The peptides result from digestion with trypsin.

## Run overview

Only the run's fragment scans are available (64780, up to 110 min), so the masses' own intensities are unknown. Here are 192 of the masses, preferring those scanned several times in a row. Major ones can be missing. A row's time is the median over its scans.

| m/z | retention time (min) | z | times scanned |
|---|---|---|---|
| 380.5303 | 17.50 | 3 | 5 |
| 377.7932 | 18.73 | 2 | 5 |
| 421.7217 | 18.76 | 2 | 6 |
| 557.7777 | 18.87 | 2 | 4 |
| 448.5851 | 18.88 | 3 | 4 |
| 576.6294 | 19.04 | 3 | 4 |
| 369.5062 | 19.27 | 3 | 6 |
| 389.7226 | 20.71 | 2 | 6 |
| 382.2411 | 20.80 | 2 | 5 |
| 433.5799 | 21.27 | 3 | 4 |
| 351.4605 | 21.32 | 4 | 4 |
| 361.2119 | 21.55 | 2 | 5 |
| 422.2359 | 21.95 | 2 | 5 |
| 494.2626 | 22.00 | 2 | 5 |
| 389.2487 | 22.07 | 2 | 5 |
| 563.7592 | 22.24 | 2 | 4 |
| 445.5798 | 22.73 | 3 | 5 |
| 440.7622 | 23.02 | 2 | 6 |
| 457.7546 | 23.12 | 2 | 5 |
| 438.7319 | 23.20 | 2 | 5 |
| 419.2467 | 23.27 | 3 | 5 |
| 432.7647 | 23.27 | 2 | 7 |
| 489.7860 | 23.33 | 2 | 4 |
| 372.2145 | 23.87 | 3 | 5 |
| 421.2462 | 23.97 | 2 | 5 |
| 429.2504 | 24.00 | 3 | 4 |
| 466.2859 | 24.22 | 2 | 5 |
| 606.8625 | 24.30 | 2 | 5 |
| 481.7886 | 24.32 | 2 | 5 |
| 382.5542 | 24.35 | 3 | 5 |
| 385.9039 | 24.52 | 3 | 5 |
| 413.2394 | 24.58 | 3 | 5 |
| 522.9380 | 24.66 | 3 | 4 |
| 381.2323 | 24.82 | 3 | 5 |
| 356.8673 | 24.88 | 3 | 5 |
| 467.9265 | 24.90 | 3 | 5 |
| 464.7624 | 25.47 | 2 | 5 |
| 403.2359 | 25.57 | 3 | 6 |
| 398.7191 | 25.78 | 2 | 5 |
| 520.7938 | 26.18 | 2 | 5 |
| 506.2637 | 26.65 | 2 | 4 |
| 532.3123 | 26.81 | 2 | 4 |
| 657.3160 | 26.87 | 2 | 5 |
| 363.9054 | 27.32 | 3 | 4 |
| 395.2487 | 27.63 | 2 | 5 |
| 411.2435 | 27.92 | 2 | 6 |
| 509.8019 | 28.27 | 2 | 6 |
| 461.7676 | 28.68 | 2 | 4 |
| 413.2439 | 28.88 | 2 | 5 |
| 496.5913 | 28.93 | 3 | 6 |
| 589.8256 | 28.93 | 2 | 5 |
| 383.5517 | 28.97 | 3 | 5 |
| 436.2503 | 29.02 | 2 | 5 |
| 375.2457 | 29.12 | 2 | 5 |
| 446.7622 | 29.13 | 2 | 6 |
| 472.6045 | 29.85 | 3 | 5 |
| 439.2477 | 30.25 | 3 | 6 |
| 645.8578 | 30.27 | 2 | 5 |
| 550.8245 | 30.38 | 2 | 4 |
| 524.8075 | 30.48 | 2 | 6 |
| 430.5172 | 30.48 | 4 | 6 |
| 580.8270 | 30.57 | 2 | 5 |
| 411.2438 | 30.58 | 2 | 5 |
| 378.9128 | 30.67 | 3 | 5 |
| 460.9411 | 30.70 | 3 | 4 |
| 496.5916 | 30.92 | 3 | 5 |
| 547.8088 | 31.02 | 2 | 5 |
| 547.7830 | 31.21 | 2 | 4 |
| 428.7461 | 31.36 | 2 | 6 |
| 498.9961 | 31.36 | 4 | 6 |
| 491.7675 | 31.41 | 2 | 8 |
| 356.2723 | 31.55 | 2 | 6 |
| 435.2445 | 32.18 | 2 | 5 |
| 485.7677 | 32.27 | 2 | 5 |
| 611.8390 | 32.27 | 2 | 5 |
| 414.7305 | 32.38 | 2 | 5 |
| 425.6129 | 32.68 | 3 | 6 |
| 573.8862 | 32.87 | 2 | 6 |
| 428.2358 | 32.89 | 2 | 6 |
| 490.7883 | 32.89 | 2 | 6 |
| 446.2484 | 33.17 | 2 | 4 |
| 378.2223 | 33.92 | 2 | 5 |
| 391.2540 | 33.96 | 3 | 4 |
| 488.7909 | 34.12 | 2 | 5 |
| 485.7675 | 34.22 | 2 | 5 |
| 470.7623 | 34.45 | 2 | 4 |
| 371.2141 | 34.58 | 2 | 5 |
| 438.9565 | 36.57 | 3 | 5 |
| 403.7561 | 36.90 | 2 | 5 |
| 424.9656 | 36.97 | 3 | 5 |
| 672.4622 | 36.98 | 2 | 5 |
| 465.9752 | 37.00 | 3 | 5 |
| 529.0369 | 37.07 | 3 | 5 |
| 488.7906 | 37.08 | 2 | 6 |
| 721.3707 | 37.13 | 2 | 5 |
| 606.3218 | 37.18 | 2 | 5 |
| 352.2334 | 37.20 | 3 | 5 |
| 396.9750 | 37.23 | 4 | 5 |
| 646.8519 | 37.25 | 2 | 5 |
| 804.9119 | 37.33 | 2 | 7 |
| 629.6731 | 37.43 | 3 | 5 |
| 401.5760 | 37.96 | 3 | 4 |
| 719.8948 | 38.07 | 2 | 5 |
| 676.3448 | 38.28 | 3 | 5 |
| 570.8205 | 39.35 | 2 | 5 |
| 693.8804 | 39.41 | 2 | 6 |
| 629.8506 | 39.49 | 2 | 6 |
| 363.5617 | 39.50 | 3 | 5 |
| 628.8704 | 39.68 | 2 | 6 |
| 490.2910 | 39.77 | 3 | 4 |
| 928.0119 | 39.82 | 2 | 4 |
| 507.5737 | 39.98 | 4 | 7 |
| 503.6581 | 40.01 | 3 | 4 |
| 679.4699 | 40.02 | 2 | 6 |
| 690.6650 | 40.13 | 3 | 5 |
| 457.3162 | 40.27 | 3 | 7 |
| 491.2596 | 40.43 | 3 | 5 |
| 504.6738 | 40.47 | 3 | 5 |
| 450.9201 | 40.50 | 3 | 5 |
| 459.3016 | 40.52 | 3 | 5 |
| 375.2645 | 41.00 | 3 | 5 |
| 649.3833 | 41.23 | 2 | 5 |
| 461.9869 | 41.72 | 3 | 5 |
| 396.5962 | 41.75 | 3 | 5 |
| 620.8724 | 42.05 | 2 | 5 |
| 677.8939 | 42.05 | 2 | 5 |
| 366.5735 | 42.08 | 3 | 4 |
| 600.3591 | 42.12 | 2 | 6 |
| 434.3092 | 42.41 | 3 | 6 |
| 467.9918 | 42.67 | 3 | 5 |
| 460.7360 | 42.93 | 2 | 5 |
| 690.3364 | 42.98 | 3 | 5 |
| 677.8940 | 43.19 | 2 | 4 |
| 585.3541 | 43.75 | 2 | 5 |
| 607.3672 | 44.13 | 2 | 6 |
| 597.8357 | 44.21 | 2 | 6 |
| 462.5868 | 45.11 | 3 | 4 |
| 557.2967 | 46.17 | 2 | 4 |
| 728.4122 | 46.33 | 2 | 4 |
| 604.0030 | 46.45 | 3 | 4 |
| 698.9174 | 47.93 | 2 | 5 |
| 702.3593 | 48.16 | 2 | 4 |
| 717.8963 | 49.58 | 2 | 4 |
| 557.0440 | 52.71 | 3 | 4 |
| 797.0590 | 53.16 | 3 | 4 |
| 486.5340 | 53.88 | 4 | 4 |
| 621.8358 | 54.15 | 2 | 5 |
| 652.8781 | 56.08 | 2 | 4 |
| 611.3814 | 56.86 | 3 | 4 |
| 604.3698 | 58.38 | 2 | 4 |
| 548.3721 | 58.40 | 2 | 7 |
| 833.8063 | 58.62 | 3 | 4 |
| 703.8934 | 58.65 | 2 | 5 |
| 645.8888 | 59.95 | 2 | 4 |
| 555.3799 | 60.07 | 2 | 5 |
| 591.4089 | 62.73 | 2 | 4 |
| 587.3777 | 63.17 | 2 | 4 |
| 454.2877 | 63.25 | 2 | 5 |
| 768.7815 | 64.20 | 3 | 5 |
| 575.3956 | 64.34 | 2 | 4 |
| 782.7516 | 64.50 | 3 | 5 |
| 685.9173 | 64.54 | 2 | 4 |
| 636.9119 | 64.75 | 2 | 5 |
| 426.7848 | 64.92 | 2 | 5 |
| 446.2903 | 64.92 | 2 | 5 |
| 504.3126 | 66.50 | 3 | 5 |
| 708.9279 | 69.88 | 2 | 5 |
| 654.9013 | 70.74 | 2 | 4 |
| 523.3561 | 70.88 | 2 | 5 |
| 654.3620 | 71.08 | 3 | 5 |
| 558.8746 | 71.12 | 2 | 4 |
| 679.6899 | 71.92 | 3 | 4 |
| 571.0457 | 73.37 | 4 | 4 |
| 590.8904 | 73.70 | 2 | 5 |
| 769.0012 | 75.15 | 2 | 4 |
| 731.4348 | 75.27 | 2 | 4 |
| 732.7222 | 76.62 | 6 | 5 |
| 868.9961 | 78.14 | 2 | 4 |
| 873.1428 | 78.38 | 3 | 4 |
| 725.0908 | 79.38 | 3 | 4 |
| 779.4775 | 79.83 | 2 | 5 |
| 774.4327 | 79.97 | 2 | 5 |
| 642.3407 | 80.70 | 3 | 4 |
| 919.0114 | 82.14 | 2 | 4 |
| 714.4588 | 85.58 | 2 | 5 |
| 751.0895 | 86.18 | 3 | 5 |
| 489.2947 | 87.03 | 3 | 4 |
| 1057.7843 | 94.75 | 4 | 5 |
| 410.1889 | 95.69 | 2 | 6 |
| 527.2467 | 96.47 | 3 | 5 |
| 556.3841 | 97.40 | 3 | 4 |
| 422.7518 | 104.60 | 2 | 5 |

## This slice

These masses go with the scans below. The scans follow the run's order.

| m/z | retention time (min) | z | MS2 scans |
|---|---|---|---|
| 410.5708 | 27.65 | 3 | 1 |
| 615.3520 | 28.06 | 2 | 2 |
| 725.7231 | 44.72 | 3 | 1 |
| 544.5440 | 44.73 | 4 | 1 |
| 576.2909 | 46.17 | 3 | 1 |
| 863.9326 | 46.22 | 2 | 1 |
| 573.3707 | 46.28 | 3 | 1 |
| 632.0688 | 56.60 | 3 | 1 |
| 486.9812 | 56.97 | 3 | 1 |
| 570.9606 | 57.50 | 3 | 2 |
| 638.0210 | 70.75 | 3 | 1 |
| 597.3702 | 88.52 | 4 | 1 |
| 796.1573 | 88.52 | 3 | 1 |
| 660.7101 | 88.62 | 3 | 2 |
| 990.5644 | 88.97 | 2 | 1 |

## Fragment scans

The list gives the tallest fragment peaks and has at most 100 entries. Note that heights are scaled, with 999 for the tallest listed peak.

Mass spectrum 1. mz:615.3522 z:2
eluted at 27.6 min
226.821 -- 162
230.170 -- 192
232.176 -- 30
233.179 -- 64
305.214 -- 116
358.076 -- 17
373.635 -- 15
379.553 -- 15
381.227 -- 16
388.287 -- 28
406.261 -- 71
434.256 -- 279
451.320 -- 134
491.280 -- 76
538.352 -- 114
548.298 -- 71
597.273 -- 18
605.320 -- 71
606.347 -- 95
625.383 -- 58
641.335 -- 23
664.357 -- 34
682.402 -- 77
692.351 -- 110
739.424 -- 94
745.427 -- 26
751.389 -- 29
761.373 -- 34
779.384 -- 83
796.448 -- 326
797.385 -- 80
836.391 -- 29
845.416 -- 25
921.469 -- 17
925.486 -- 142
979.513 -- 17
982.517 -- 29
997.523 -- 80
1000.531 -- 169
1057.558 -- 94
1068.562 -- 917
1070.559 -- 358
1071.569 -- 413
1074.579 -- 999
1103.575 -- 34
Explained peaks: {"y1 +K[+304.2071]": 451.320, "y2 +S": 538.352, "y3 +S": 625.383, "y4 +G": 682.402, "y5 +G": 739.424, "y6 +G": 796.448, "b1 +[+304.2071]-E": 434.256, "b2 +G": 491.280, "b3 +G": 548.298, "b4 +G": 605.320, "b5 +S": 692.351, "b6 +S": 779.384, "b6-H2O": 761.373, "a1": 406.261, "a5": 664.357, "a6": 751.389, "p-H2O^2": 606.347, "cleaved tag": 305.214}
Proposed sequence: [+304.2071]-EGGGSSK[+304.2071]
Conf.: confident

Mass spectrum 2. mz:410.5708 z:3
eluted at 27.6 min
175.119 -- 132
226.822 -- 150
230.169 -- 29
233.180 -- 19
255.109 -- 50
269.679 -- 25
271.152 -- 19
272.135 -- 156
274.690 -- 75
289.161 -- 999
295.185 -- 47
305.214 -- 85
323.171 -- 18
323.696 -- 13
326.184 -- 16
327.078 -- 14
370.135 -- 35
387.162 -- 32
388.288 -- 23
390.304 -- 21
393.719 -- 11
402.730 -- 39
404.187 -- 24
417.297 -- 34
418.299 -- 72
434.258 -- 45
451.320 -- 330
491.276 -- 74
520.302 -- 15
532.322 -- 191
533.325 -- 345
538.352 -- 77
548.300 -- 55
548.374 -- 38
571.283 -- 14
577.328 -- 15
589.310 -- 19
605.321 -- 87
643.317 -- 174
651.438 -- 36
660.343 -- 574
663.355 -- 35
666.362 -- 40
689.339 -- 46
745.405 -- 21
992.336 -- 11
Same neutral mass as scan 1, in a different charge state and at about the same time. Recurring here: scan 1's b1, b2, b3, b4, y1 and y2.
Explained peaks: {"y1 +K[+304.2071]": 451.320, "y2 +S": 538.352, "y2^2": 269.679, "b1 +[+304.2071]-E": 434.258, "b2 +G": 491.276, "b3 +G": 548.300, "b4 +G": 605.321, "a3": 520.302, "a4": 577.328, "cleaved tag": 305.214}
Proposed sequence: [+304.2071]-EGGGSSK[+304.2071]
Conf.: confident

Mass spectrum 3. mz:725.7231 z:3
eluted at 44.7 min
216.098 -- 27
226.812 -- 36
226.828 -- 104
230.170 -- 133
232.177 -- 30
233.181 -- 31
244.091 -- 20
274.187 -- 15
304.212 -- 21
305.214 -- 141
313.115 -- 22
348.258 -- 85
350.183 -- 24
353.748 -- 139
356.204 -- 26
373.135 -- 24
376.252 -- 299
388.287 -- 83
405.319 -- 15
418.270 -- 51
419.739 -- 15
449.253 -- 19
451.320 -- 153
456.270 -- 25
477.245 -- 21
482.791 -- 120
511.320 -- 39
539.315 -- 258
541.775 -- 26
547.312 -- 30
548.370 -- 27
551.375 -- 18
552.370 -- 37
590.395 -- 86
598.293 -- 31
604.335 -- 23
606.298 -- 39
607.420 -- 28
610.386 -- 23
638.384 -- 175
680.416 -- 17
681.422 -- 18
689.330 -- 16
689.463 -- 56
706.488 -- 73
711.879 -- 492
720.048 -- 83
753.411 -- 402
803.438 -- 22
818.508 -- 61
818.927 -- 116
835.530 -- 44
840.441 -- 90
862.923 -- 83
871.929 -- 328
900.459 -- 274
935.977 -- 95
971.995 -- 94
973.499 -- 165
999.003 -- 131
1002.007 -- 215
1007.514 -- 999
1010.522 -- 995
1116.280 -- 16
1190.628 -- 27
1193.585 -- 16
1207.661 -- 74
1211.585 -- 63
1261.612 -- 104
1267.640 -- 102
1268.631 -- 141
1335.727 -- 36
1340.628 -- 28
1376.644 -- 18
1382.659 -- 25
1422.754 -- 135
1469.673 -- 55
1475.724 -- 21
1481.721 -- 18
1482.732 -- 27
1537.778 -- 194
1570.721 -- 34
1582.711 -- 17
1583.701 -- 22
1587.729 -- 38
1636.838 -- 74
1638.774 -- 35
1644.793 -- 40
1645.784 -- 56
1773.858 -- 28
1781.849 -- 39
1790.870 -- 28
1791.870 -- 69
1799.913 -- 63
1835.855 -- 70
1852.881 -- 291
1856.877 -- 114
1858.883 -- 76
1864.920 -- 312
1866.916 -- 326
Explained peaks: {"y1 +K[+304.2071]": 451.320, "y2 +R": 607.420, "y2^2": 304.212, "y3 +V": 706.488, "y3^2": 353.748, "y4 +E": 835.530, "y4^2": 418.270, "y5^2 +E": 482.791, "y6^2 +E": 547.312, "y7 +N": 1207.661, "y7^2": 604.335, "y8 +Q": 1335.727, "y9 +S": 1422.754, "y9^2": 711.879, "y10 +D": 1537.778, "y11 +V": 1636.838, "y11^2": 818.927, "y12 +Y": 1799.913, "y12^2": 900.459, "b1 +[+304.2071]-A": 376.252, "b2 +Y": 539.315, "b3 +V": 638.384, "b4 +D": 753.411, "b5 +S": 840.441, "b8 +QNE": 1211.585, "b9 +E": 1340.628, "b10 +E": 1469.673, "b12^2 +VR": 862.923, "y2-NH3": 590.395, "y3-NH3": 689.463, "y4-NH3": 818.508, "y7-NH3": 1190.628, "b8-H2O": 1193.585, "a1": 348.258, "a2": 511.320, "a3": 610.386, "p-NH3^3": 720.048, "internal NEE": 373.135, "cleaved tag": 305.214}
Proposed sequence: [+304.2071]-AYVDSQNEEEVRK[+304.2071]
Conf.: confident

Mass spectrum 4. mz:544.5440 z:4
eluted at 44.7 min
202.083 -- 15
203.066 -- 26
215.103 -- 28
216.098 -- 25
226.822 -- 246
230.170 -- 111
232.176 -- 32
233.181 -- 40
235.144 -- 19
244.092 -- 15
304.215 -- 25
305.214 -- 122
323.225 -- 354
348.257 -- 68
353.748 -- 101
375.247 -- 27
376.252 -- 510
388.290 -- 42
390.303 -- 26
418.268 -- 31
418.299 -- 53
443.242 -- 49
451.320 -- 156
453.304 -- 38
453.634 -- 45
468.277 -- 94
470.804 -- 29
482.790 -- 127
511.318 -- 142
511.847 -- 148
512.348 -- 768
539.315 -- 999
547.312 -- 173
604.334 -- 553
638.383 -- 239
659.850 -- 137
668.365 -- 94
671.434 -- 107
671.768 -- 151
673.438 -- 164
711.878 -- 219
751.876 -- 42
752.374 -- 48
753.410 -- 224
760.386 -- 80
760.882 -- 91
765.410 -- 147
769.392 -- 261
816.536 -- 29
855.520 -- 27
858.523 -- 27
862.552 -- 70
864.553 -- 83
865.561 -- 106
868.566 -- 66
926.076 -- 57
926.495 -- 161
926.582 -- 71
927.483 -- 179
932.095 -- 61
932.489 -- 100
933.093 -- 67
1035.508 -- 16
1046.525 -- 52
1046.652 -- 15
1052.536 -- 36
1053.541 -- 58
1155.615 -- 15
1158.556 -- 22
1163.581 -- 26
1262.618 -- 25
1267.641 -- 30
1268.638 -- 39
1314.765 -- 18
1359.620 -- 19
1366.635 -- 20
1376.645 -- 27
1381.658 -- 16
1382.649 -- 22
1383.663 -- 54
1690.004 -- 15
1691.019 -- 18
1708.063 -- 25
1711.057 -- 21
The same neutral mass as scan 3, in a different charge state and at about the same time. Recurring here: scan 3's y1, y2^2, y3^2, y4^2, y5^2, y6^2, y7^2 and y9^2.
Explained peaks: {"y1 +K[+304.2071]": 451.320, "y2^2 +R": 304.215, "y3^2 +V": 353.748, "y4^2 +E": 418.268, "y5^2 +E": 482.790, "y6^2 +E": 547.312, "y7^2 +N": 604.334, "y8^2 +Q": 668.365, "y9^2 +S": 711.878, "y10^2 +D": 769.392, "b1 +[+304.2071]-A": 376.252, "b2 +Y": 539.315, "b3 +V": 638.383, "b4 +D": 753.410, "y8-NH3^2": 659.850, "y10-H2O^2": 760.386, "y10-NH3^2": 760.882, "a1": 348.257, "a2": 511.318, "internal DS": 203.066, "internal VD": 215.103, "internal SQ": 216.098, "internal NE": 244.092, "cleaved tag": 305.214}
Proposed sequence: [+304.2071]-AYVDSQNEEEVRK[+304.2071]
Conf.: confident

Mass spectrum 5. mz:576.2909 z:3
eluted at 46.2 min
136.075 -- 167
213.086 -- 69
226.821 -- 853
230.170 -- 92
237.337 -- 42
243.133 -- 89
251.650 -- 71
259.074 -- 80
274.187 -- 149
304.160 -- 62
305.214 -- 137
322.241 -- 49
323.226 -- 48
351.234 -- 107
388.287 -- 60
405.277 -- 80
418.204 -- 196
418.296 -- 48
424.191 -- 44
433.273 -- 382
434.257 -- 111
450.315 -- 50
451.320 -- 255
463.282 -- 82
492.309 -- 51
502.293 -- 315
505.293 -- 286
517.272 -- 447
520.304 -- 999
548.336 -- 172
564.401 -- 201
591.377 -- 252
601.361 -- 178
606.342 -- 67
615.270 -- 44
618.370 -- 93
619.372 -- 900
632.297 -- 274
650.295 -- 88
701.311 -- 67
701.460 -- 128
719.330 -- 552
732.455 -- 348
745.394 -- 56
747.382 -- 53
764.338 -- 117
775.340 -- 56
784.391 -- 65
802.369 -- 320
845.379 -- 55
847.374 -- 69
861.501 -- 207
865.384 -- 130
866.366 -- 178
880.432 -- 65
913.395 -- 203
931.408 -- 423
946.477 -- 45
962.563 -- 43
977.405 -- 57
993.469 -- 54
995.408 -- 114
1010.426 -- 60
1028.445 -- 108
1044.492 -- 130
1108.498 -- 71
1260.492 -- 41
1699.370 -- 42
Explained peaks: {"y2 +ER": 304.160, "y3 +N": 418.204, "y4 +V": 517.272, "y5 +D": 632.297, "y6 +S": 719.330, "y7 +M[+15.9949]": 866.366, "y8 +E": 995.408, "y9 +L": 1108.498, "b1 +[+304.2071]-Q": 433.273, "b2 +S": 520.304, "b3 +V": 619.372, "b4 +L": 732.455, "b5 +E": 861.501, "y5-NH3": 615.270, "y7-CH4SO": 802.369, "y8-CH4SO": 931.408, "y8-H2O": 977.405, "y9-CH4SO": 1044.492, "b2-H2O": 502.293, "b3-H2O": 601.361, "a1": 405.277, "a2": 492.309, "a3": 591.377, "internal LE": 243.133, "cleaved tag": 305.214}
Proposed sequence: [+304.2071]-QSVLEM[+15.9949]SDVNER
Conf.: confident
Another precursor seems to contribute: [+304.2071]-DDDNTYHLK[+304.2071] (3+), giving y1 451.320, y2 564.401, b3 650.295, y3 701.460, b4 764.338, b5 865.384, b6 1028.445

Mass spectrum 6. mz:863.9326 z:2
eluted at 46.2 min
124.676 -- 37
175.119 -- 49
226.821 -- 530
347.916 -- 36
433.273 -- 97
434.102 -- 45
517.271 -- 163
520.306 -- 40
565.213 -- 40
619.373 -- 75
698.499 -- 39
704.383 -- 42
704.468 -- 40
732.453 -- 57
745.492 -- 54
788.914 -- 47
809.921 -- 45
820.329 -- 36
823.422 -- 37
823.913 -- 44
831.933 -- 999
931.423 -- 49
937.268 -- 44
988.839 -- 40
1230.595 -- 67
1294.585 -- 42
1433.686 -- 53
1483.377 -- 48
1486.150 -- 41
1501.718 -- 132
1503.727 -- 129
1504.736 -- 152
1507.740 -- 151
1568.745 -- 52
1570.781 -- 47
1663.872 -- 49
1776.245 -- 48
Same neutral mass as scan 5, at another charge and at about the same time. Shared peaks include that scan's b1, b2, b3, b4 and y4.
Explained peaks: {"y1 +R": 175.119, "y4 +VNE": 517.271, "y11": 1294.585, "b1 +[+304.2071]-Q": 433.273, "b2 +S": 520.306, "b3 +V": 619.373, "b4 +L": 732.453, "y11-CH4SO": 1230.595, "p-CH4SO^2": 831.933}
Proposed sequence: [+304.2071]-QSVLEM[+15.9949]SDVNER
Conf.: fairly confident

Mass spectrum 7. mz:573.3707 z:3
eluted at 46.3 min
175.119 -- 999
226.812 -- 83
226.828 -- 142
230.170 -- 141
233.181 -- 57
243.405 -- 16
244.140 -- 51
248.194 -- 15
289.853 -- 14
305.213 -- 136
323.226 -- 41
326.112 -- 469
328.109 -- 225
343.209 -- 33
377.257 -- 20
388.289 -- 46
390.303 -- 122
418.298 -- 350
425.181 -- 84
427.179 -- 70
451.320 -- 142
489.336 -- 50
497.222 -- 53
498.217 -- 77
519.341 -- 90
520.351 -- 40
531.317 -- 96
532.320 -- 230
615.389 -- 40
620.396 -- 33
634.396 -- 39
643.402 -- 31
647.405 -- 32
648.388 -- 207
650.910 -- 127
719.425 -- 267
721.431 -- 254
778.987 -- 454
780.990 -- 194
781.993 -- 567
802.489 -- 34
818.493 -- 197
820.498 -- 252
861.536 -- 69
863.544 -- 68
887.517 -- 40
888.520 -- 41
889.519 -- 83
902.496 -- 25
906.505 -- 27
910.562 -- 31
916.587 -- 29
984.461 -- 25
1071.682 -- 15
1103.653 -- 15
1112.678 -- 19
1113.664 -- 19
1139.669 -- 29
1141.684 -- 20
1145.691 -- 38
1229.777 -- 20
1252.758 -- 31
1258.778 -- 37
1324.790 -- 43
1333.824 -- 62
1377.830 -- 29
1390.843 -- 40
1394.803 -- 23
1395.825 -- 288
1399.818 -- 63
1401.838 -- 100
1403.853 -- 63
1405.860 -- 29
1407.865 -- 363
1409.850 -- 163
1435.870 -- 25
Explained peaks: {"y1 +K[+304.2071]": 451.320, "y6": 1229.777, "y6^2": 615.389, "y7^2 +A": 650.910, "b1 +[+304.2071]-L": 418.298, "b2 +A": 489.336, "b4 +SA": 647.405, "b7^2 +STK[+304.2071]": 634.396, "a1": 390.303, "cleaved tag": 305.213}
Proposed sequence: [+304.2071]-LASASTK[+304.2071]K[+304.2071]
Conf.: fairly confident

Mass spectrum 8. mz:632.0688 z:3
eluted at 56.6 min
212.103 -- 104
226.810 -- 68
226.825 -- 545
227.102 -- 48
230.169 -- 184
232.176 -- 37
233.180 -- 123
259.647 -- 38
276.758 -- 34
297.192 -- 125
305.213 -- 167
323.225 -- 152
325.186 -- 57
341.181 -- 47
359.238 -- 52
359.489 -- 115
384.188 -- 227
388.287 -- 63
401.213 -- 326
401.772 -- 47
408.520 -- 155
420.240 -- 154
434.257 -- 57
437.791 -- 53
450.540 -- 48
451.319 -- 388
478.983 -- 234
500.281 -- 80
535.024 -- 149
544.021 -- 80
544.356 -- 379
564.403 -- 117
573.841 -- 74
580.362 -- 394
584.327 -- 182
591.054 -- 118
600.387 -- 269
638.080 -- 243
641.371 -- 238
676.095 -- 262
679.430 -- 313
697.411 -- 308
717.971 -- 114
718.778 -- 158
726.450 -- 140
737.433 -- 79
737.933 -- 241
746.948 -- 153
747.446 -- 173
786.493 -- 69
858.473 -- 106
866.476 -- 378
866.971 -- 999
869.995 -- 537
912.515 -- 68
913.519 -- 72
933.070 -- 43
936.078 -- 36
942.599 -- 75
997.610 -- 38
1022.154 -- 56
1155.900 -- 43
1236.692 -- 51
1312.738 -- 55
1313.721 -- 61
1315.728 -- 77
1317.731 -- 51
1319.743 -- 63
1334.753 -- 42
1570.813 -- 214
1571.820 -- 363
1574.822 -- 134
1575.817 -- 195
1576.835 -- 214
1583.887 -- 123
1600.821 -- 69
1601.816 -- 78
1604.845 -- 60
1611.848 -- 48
Explained peaks: no ion series assigned
Proposed sequence: no confident match

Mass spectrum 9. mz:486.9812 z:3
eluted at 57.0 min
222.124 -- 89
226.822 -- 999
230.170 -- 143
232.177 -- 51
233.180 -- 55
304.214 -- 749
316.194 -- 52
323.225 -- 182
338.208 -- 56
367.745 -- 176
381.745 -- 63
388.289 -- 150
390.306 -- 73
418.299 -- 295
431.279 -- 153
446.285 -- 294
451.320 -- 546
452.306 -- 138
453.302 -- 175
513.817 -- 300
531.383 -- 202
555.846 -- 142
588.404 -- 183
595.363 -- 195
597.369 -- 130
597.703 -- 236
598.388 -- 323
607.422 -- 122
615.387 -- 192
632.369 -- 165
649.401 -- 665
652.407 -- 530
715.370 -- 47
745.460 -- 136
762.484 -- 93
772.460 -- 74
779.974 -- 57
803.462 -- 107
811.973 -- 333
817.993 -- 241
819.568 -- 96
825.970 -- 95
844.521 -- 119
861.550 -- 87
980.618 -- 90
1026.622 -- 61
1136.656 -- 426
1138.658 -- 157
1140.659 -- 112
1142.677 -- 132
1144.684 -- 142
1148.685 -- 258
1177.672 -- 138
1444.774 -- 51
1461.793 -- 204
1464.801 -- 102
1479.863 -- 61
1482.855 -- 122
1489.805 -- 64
Explained peaks: {"y1 +K[+304.2071]": 451.320, "y2 +F": 598.388, "b3 +[+304.2071]-RTS": 649.401, "b4 +L": 762.484, "b4^2": 381.745, "b5 +V": 861.550, "b5^2": 431.279, "y6-H2O": 980.618, "b3-NH3": 632.369, "b3-H2O^2": 316.194, "b4-NH3": 745.460, "b5-NH3": 844.521}
Proposed sequence: [+304.2071]-RTSLVFK[+304.2071]
Conf.: tentative

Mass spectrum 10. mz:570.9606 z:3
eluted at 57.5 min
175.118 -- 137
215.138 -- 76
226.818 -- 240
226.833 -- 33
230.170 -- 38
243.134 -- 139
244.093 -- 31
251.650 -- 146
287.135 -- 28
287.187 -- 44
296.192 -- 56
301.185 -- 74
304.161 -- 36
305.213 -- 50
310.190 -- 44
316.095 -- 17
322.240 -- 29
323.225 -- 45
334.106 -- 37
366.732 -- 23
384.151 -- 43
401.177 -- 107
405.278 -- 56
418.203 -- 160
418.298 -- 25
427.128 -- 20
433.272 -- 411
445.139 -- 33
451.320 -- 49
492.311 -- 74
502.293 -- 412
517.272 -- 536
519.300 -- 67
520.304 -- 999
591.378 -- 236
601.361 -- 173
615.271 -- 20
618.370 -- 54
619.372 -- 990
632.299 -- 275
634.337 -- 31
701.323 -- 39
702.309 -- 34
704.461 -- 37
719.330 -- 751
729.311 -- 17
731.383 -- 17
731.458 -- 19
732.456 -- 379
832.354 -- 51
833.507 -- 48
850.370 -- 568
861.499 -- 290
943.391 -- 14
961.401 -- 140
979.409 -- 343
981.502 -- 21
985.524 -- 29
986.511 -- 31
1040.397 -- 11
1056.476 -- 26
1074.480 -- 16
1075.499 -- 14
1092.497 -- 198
Relative to scan 6, the neutral mass is about 15.99 Da lighter. Shared peaks include that scan's b1, b2, b3, b4, y1 and y4.
Explained peaks: {"y1 +R": 175.118, "y2 +E": 304.161, "y3 +N": 418.203, "y4 +V": 517.272, "y5 +D": 632.299, "y6 +S": 719.330, "y7 +M": 850.370, "y8 +E": 979.409, "y9 +L": 1092.497, "b1 +[+304.2071]-Q": 433.272, "b2 +S": 520.304, "b3 +V": 619.372, "b4 +L": 732.456, "b5 +E": 861.499, "y2-NH3": 287.135, "y3-NH3": 401.177, "y5-NH3": 615.271, "y6-H2O": 701.323, "y6-NH3": 702.309, "y7-H2O": 832.354, "y8-H2O": 961.401, "y9-H2O": 1074.480, "b2-H2O": 502.293, "b3-H2O": 601.361, "a1": 405.278, "a2": 492.311, "a3": 591.378, "a4": 704.461, "a5": 833.507, "internal LE-CO": 215.138, "internal LE": 243.134, "internal NE": 244.093, "internal MSD-H2O": 316.095, "internal MSD": 334.106, "cleaved tag": 305.213}
Proposed sequence: [+304.2071]-QSVLEMSDVNER
Conf.: confident

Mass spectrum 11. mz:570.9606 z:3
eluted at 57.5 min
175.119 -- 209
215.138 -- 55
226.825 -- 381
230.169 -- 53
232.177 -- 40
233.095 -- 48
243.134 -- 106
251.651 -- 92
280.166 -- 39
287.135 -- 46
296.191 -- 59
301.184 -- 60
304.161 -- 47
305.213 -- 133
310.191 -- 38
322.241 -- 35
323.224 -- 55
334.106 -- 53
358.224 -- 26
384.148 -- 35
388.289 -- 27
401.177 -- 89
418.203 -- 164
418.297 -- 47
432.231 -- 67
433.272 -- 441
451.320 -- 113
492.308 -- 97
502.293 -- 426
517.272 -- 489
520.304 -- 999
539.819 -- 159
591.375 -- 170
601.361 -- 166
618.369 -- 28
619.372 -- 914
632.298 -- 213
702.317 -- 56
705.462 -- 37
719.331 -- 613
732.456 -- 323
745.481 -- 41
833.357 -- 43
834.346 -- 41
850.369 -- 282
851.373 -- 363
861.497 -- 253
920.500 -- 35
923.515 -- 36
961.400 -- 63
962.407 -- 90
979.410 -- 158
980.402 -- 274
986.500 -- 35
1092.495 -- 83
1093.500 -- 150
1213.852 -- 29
The same precursor as scan 10 and at about the same time. Shared peaks include scan 10's y2, y3, y4, y5, y6, y7, y8 and y9.
Explained peaks: {"y1 +R": 175.119, "y2 +E": 304.161, "y3 +N": 418.203, "y4 +V": 517.272, "y5 +D": 632.298, "y6 +S": 719.331, "y7 +M": 850.369, "y8 +E": 979.410, "y9 +L": 1092.495, "b1 +[+304.2071]-Q": 433.272, "b2 +S": 520.304, "b3 +V": 619.372, "b4 +L": 732.456, "b5 +E": 861.497, "y2-NH3": 287.135, "y3-NH3": 401.177, "y8-H2O": 961.400, "b2-H2O": 502.293, "b3-H2O": 601.361, "a2": 492.308, "a3": 591.375, "internal LE-CO": 215.138, "internal LE": 243.134, "internal MSD": 334.106, "cleaved tag": 305.213}
Proposed sequence: [+304.2071]-QSVLEMSDVNER
Conf.: confident

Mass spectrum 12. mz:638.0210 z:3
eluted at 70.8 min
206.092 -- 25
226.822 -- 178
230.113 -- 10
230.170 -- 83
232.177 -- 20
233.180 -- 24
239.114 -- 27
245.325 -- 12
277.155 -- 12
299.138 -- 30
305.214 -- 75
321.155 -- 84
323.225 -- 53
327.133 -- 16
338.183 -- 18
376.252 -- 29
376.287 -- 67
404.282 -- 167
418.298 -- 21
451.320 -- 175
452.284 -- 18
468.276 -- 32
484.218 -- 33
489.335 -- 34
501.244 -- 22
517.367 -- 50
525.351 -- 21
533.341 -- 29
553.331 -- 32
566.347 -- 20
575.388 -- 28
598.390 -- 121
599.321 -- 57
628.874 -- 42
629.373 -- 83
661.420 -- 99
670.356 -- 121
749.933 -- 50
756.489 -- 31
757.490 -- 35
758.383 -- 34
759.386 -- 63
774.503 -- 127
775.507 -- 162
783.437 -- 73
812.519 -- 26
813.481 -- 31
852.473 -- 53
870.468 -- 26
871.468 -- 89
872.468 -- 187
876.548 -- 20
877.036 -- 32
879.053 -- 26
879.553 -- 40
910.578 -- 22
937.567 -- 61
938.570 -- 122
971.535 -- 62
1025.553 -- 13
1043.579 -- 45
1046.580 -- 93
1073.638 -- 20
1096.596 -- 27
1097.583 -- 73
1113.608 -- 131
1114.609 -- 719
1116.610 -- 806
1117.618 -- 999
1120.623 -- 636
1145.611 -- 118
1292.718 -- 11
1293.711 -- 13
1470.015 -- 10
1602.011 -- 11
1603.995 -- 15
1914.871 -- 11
Explained peaks: {"y1 +K[+304.2071]": 451.320, "y2 +F": 598.390, "y5 +GSA": 813.481, "b1 +[+304.2071]-Y": 468.276, "b2 +M": 599.321, "b3 +A": 670.356, "b4 +L": 783.437, "b5 +S": 870.468, "b6 +T": 971.535, "y7-NH3": 1025.553, "b5-H2O": 852.473, "cleaved tag": 305.214}
Proposed sequence: [+304.2071]-YMALSTQGSAFK[+304.2071]
Conf.: fairly confident

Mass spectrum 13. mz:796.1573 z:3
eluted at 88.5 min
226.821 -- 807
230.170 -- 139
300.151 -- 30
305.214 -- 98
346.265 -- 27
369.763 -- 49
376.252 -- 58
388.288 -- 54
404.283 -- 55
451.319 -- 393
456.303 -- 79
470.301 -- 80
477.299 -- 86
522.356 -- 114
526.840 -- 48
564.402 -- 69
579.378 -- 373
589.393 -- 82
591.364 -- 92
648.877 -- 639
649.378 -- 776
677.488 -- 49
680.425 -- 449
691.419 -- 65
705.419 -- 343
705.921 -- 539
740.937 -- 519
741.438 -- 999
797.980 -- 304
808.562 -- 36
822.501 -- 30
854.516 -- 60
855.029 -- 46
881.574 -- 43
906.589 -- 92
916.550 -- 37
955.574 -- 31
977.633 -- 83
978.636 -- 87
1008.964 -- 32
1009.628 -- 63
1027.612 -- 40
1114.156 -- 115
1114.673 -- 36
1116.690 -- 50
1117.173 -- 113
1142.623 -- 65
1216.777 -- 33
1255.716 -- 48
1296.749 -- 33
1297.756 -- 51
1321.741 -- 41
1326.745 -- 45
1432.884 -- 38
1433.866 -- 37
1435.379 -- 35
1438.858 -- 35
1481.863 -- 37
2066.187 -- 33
Explained peaks: {"y1 +K[+304.2071]": 451.319, "y2 +A": 522.356, "y3 +G": 579.378, "y4 +T": 680.425, "y6 +IL": 906.589, "y7 +A": 977.633, "b3^2 +[+304.2071]-K[+304.2071]AM": 470.301, "b4^2 +L": 526.840, "b5^2 +E": 591.364, "b6 +D": 1296.749, "b6^2": 648.877, "b7^2 +I": 705.419, "b8^2 +A": 740.937, "cleaved tag": 305.214, "b6^2 isotope": 649.378, "b7^2 isotope": 705.921, "y7 isotope": 978.636, "b6 isotope": 1297.756}
Proposed sequence: [+304.2071]-K[+304.2071]AMLEDIAILTGAK[+304.2071]
Conf.: confident

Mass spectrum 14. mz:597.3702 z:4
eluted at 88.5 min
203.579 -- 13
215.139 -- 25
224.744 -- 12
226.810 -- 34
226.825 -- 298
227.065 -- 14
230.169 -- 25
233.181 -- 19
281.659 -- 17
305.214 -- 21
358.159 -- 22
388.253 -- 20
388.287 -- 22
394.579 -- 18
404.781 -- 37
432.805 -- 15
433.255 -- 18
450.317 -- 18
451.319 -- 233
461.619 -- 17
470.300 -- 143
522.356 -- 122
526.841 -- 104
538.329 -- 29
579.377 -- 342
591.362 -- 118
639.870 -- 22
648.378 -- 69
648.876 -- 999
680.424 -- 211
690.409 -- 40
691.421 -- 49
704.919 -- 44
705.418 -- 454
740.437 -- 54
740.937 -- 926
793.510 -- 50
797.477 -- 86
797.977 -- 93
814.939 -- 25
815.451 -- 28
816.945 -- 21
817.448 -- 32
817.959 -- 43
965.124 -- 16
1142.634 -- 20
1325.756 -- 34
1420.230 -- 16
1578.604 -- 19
The same neutral mass as scan 13, at another charge and at about the same time. Shared peaks include scan 13's b5^2, b6^2, b7^2, b8^2, y1, y2, y3 and y4.
Explained peaks: {"y1 +K[+304.2071]": 451.319, "y2 +A": 522.356, "y3 +G": 579.377, "y4 +T": 680.424, "y5 +L": 793.510, "b2^2 +[+304.2071]-K[+304.2071]A": 404.781, "b3^2 +M": 470.300, "b4^2 +L": 526.841, "b5^2 +E": 591.362, "b6^2 +D": 648.876, "b7^2 +I": 705.418, "b8^2 +A": 740.937, "b9^2 +I": 797.477, "y5-H2O^2": 388.253, "b6-H2O^2": 639.870, "internal LT": 215.139, "internal LED": 358.159, "cleaved tag": 305.214, "b9^2 isotope": 797.977}
Proposed sequence: [+304.2071]-K[+304.2071]AMLEDIAILTGAK[+304.2071]
Conf.: confident

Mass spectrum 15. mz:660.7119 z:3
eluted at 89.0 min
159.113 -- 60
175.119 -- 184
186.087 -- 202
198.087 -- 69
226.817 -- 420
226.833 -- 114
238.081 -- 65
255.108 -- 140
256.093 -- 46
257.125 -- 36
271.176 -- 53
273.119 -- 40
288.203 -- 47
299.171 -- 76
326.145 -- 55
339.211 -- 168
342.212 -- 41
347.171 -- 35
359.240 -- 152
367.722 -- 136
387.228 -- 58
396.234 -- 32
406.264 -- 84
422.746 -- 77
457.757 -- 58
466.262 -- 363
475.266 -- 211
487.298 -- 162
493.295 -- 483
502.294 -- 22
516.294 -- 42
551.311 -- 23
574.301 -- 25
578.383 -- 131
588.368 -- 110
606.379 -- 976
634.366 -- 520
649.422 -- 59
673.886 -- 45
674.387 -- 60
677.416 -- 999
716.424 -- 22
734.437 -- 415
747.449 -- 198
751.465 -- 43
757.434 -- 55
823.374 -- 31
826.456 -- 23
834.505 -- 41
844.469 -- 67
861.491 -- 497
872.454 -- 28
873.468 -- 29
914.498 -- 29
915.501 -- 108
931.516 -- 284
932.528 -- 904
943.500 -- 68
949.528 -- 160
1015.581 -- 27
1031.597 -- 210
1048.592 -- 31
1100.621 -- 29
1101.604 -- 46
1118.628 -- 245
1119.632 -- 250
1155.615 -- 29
Explained peaks: {"y1 +R": 175.119, "y2 +L": 288.203, "y3 +A": 359.240, "y4 +Q": 487.298, "y5 +F": 634.366, "y6 +L": 747.449, "y7 +N": 861.491, "y8 +A": 932.528, "y9 +V": 1031.597, "y10 +S": 1118.628, "b1 +[+304.2071]-T": 406.264, "b2 +S": 493.295, "b3 +L": 606.379, "b4 +A": 677.416, "b5 +G": 734.437, "b7 +QS": 949.528, "b8 +V": 1048.592, "b9 +A": 1119.632, "y2-NH3": 271.176, "y3-NH3": 342.212, "y8-NH3": 915.501, "y10-H2O": 1100.621, "y10-NH3^2": 551.311, "b3-H2O": 588.368, "b5-H2O": 716.424, "b7-H2O": 931.516, "a3": 578.383, "a4": 649.422, "internal GQ": 186.087, "internal GQS-H2O": 255.108, "internal AGQ": 257.125, "internal GQS": 273.119, "internal ANL": 299.171, "internal FQA": 347.171}
Proposed sequence: [+304.2071]-TSLAGQSVANLFQALR
Conf.: confident

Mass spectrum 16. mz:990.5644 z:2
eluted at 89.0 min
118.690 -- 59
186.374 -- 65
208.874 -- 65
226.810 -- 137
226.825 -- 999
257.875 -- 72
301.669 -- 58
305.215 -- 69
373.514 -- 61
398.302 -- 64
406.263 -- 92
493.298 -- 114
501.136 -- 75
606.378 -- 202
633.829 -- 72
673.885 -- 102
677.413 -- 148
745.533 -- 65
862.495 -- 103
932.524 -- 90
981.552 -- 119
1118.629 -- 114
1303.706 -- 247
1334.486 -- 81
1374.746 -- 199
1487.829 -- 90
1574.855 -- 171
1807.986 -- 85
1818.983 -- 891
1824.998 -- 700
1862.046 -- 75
Same neutral mass as scan 15, in a different charge state and at about the same time. Recurring here: scan 15's b1, b2, b3, b4, y8 and y10.
Explained peaks: {"y8": 932.524, "y10 +SV": 1118.629, "y12 +GQ": 1303.706, "y13 +A": 1374.746, "y14 +L": 1487.829, "y15 +S": 1574.855, "b1 +[+304.2071]-T": 406.263, "b2 +S": 493.298, "b3 +L": 606.378, "b4 +A": 677.413, "b6 +GQ": 862.495, "p-H2O^2": 981.552, "cleaved tag": 305.215}
Proposed sequence: [+304.2071]-TSLAGQSVANLFQALR
Conf.: fairly confident

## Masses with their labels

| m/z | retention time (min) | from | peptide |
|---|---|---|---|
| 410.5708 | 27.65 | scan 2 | [+304.2071]-EGGGSSK[+304.2071] |
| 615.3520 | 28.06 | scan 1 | [+304.2071]-EGGGSSK[+304.2071] |
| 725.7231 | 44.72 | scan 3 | [+304.2071]-AYVDSQNEEEVRK[+304.2071] |
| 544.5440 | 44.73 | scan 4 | [+304.2071]-AYVDSQNEEEVRK[+304.2071] |
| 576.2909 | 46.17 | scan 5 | [+304.2071]-QSVLEM[+15.9949]SDVNER |
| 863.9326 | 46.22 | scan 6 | [+304.2071]-QSVLEM[+15.9949]SDVNER |
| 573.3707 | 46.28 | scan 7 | [+304.2071]-LASASTK[+304.2071]K[+304.2071] |
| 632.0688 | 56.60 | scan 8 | unlabelled |
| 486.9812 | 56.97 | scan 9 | [+304.2071]-RTSLVFK[+304.2071] (uncertain) |
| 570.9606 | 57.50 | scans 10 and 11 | [+304.2071]-QSVLEMSDVNER |
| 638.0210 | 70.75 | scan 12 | [+304.2071]-YMALSTQGSAFK[+304.2071] |
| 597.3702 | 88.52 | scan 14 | [+304.2071]-K[+304.2071]AMLEDIAILTGAK[+304.2071] |
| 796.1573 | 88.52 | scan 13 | [+304.2071]-K[+304.2071]AMLEDIAILTGAK[+304.2071] |
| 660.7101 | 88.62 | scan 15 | [+304.2071]-TSLAGQSVANLFQALR |
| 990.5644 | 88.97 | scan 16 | [+304.2071]-TSLAGQSVANLFQALR |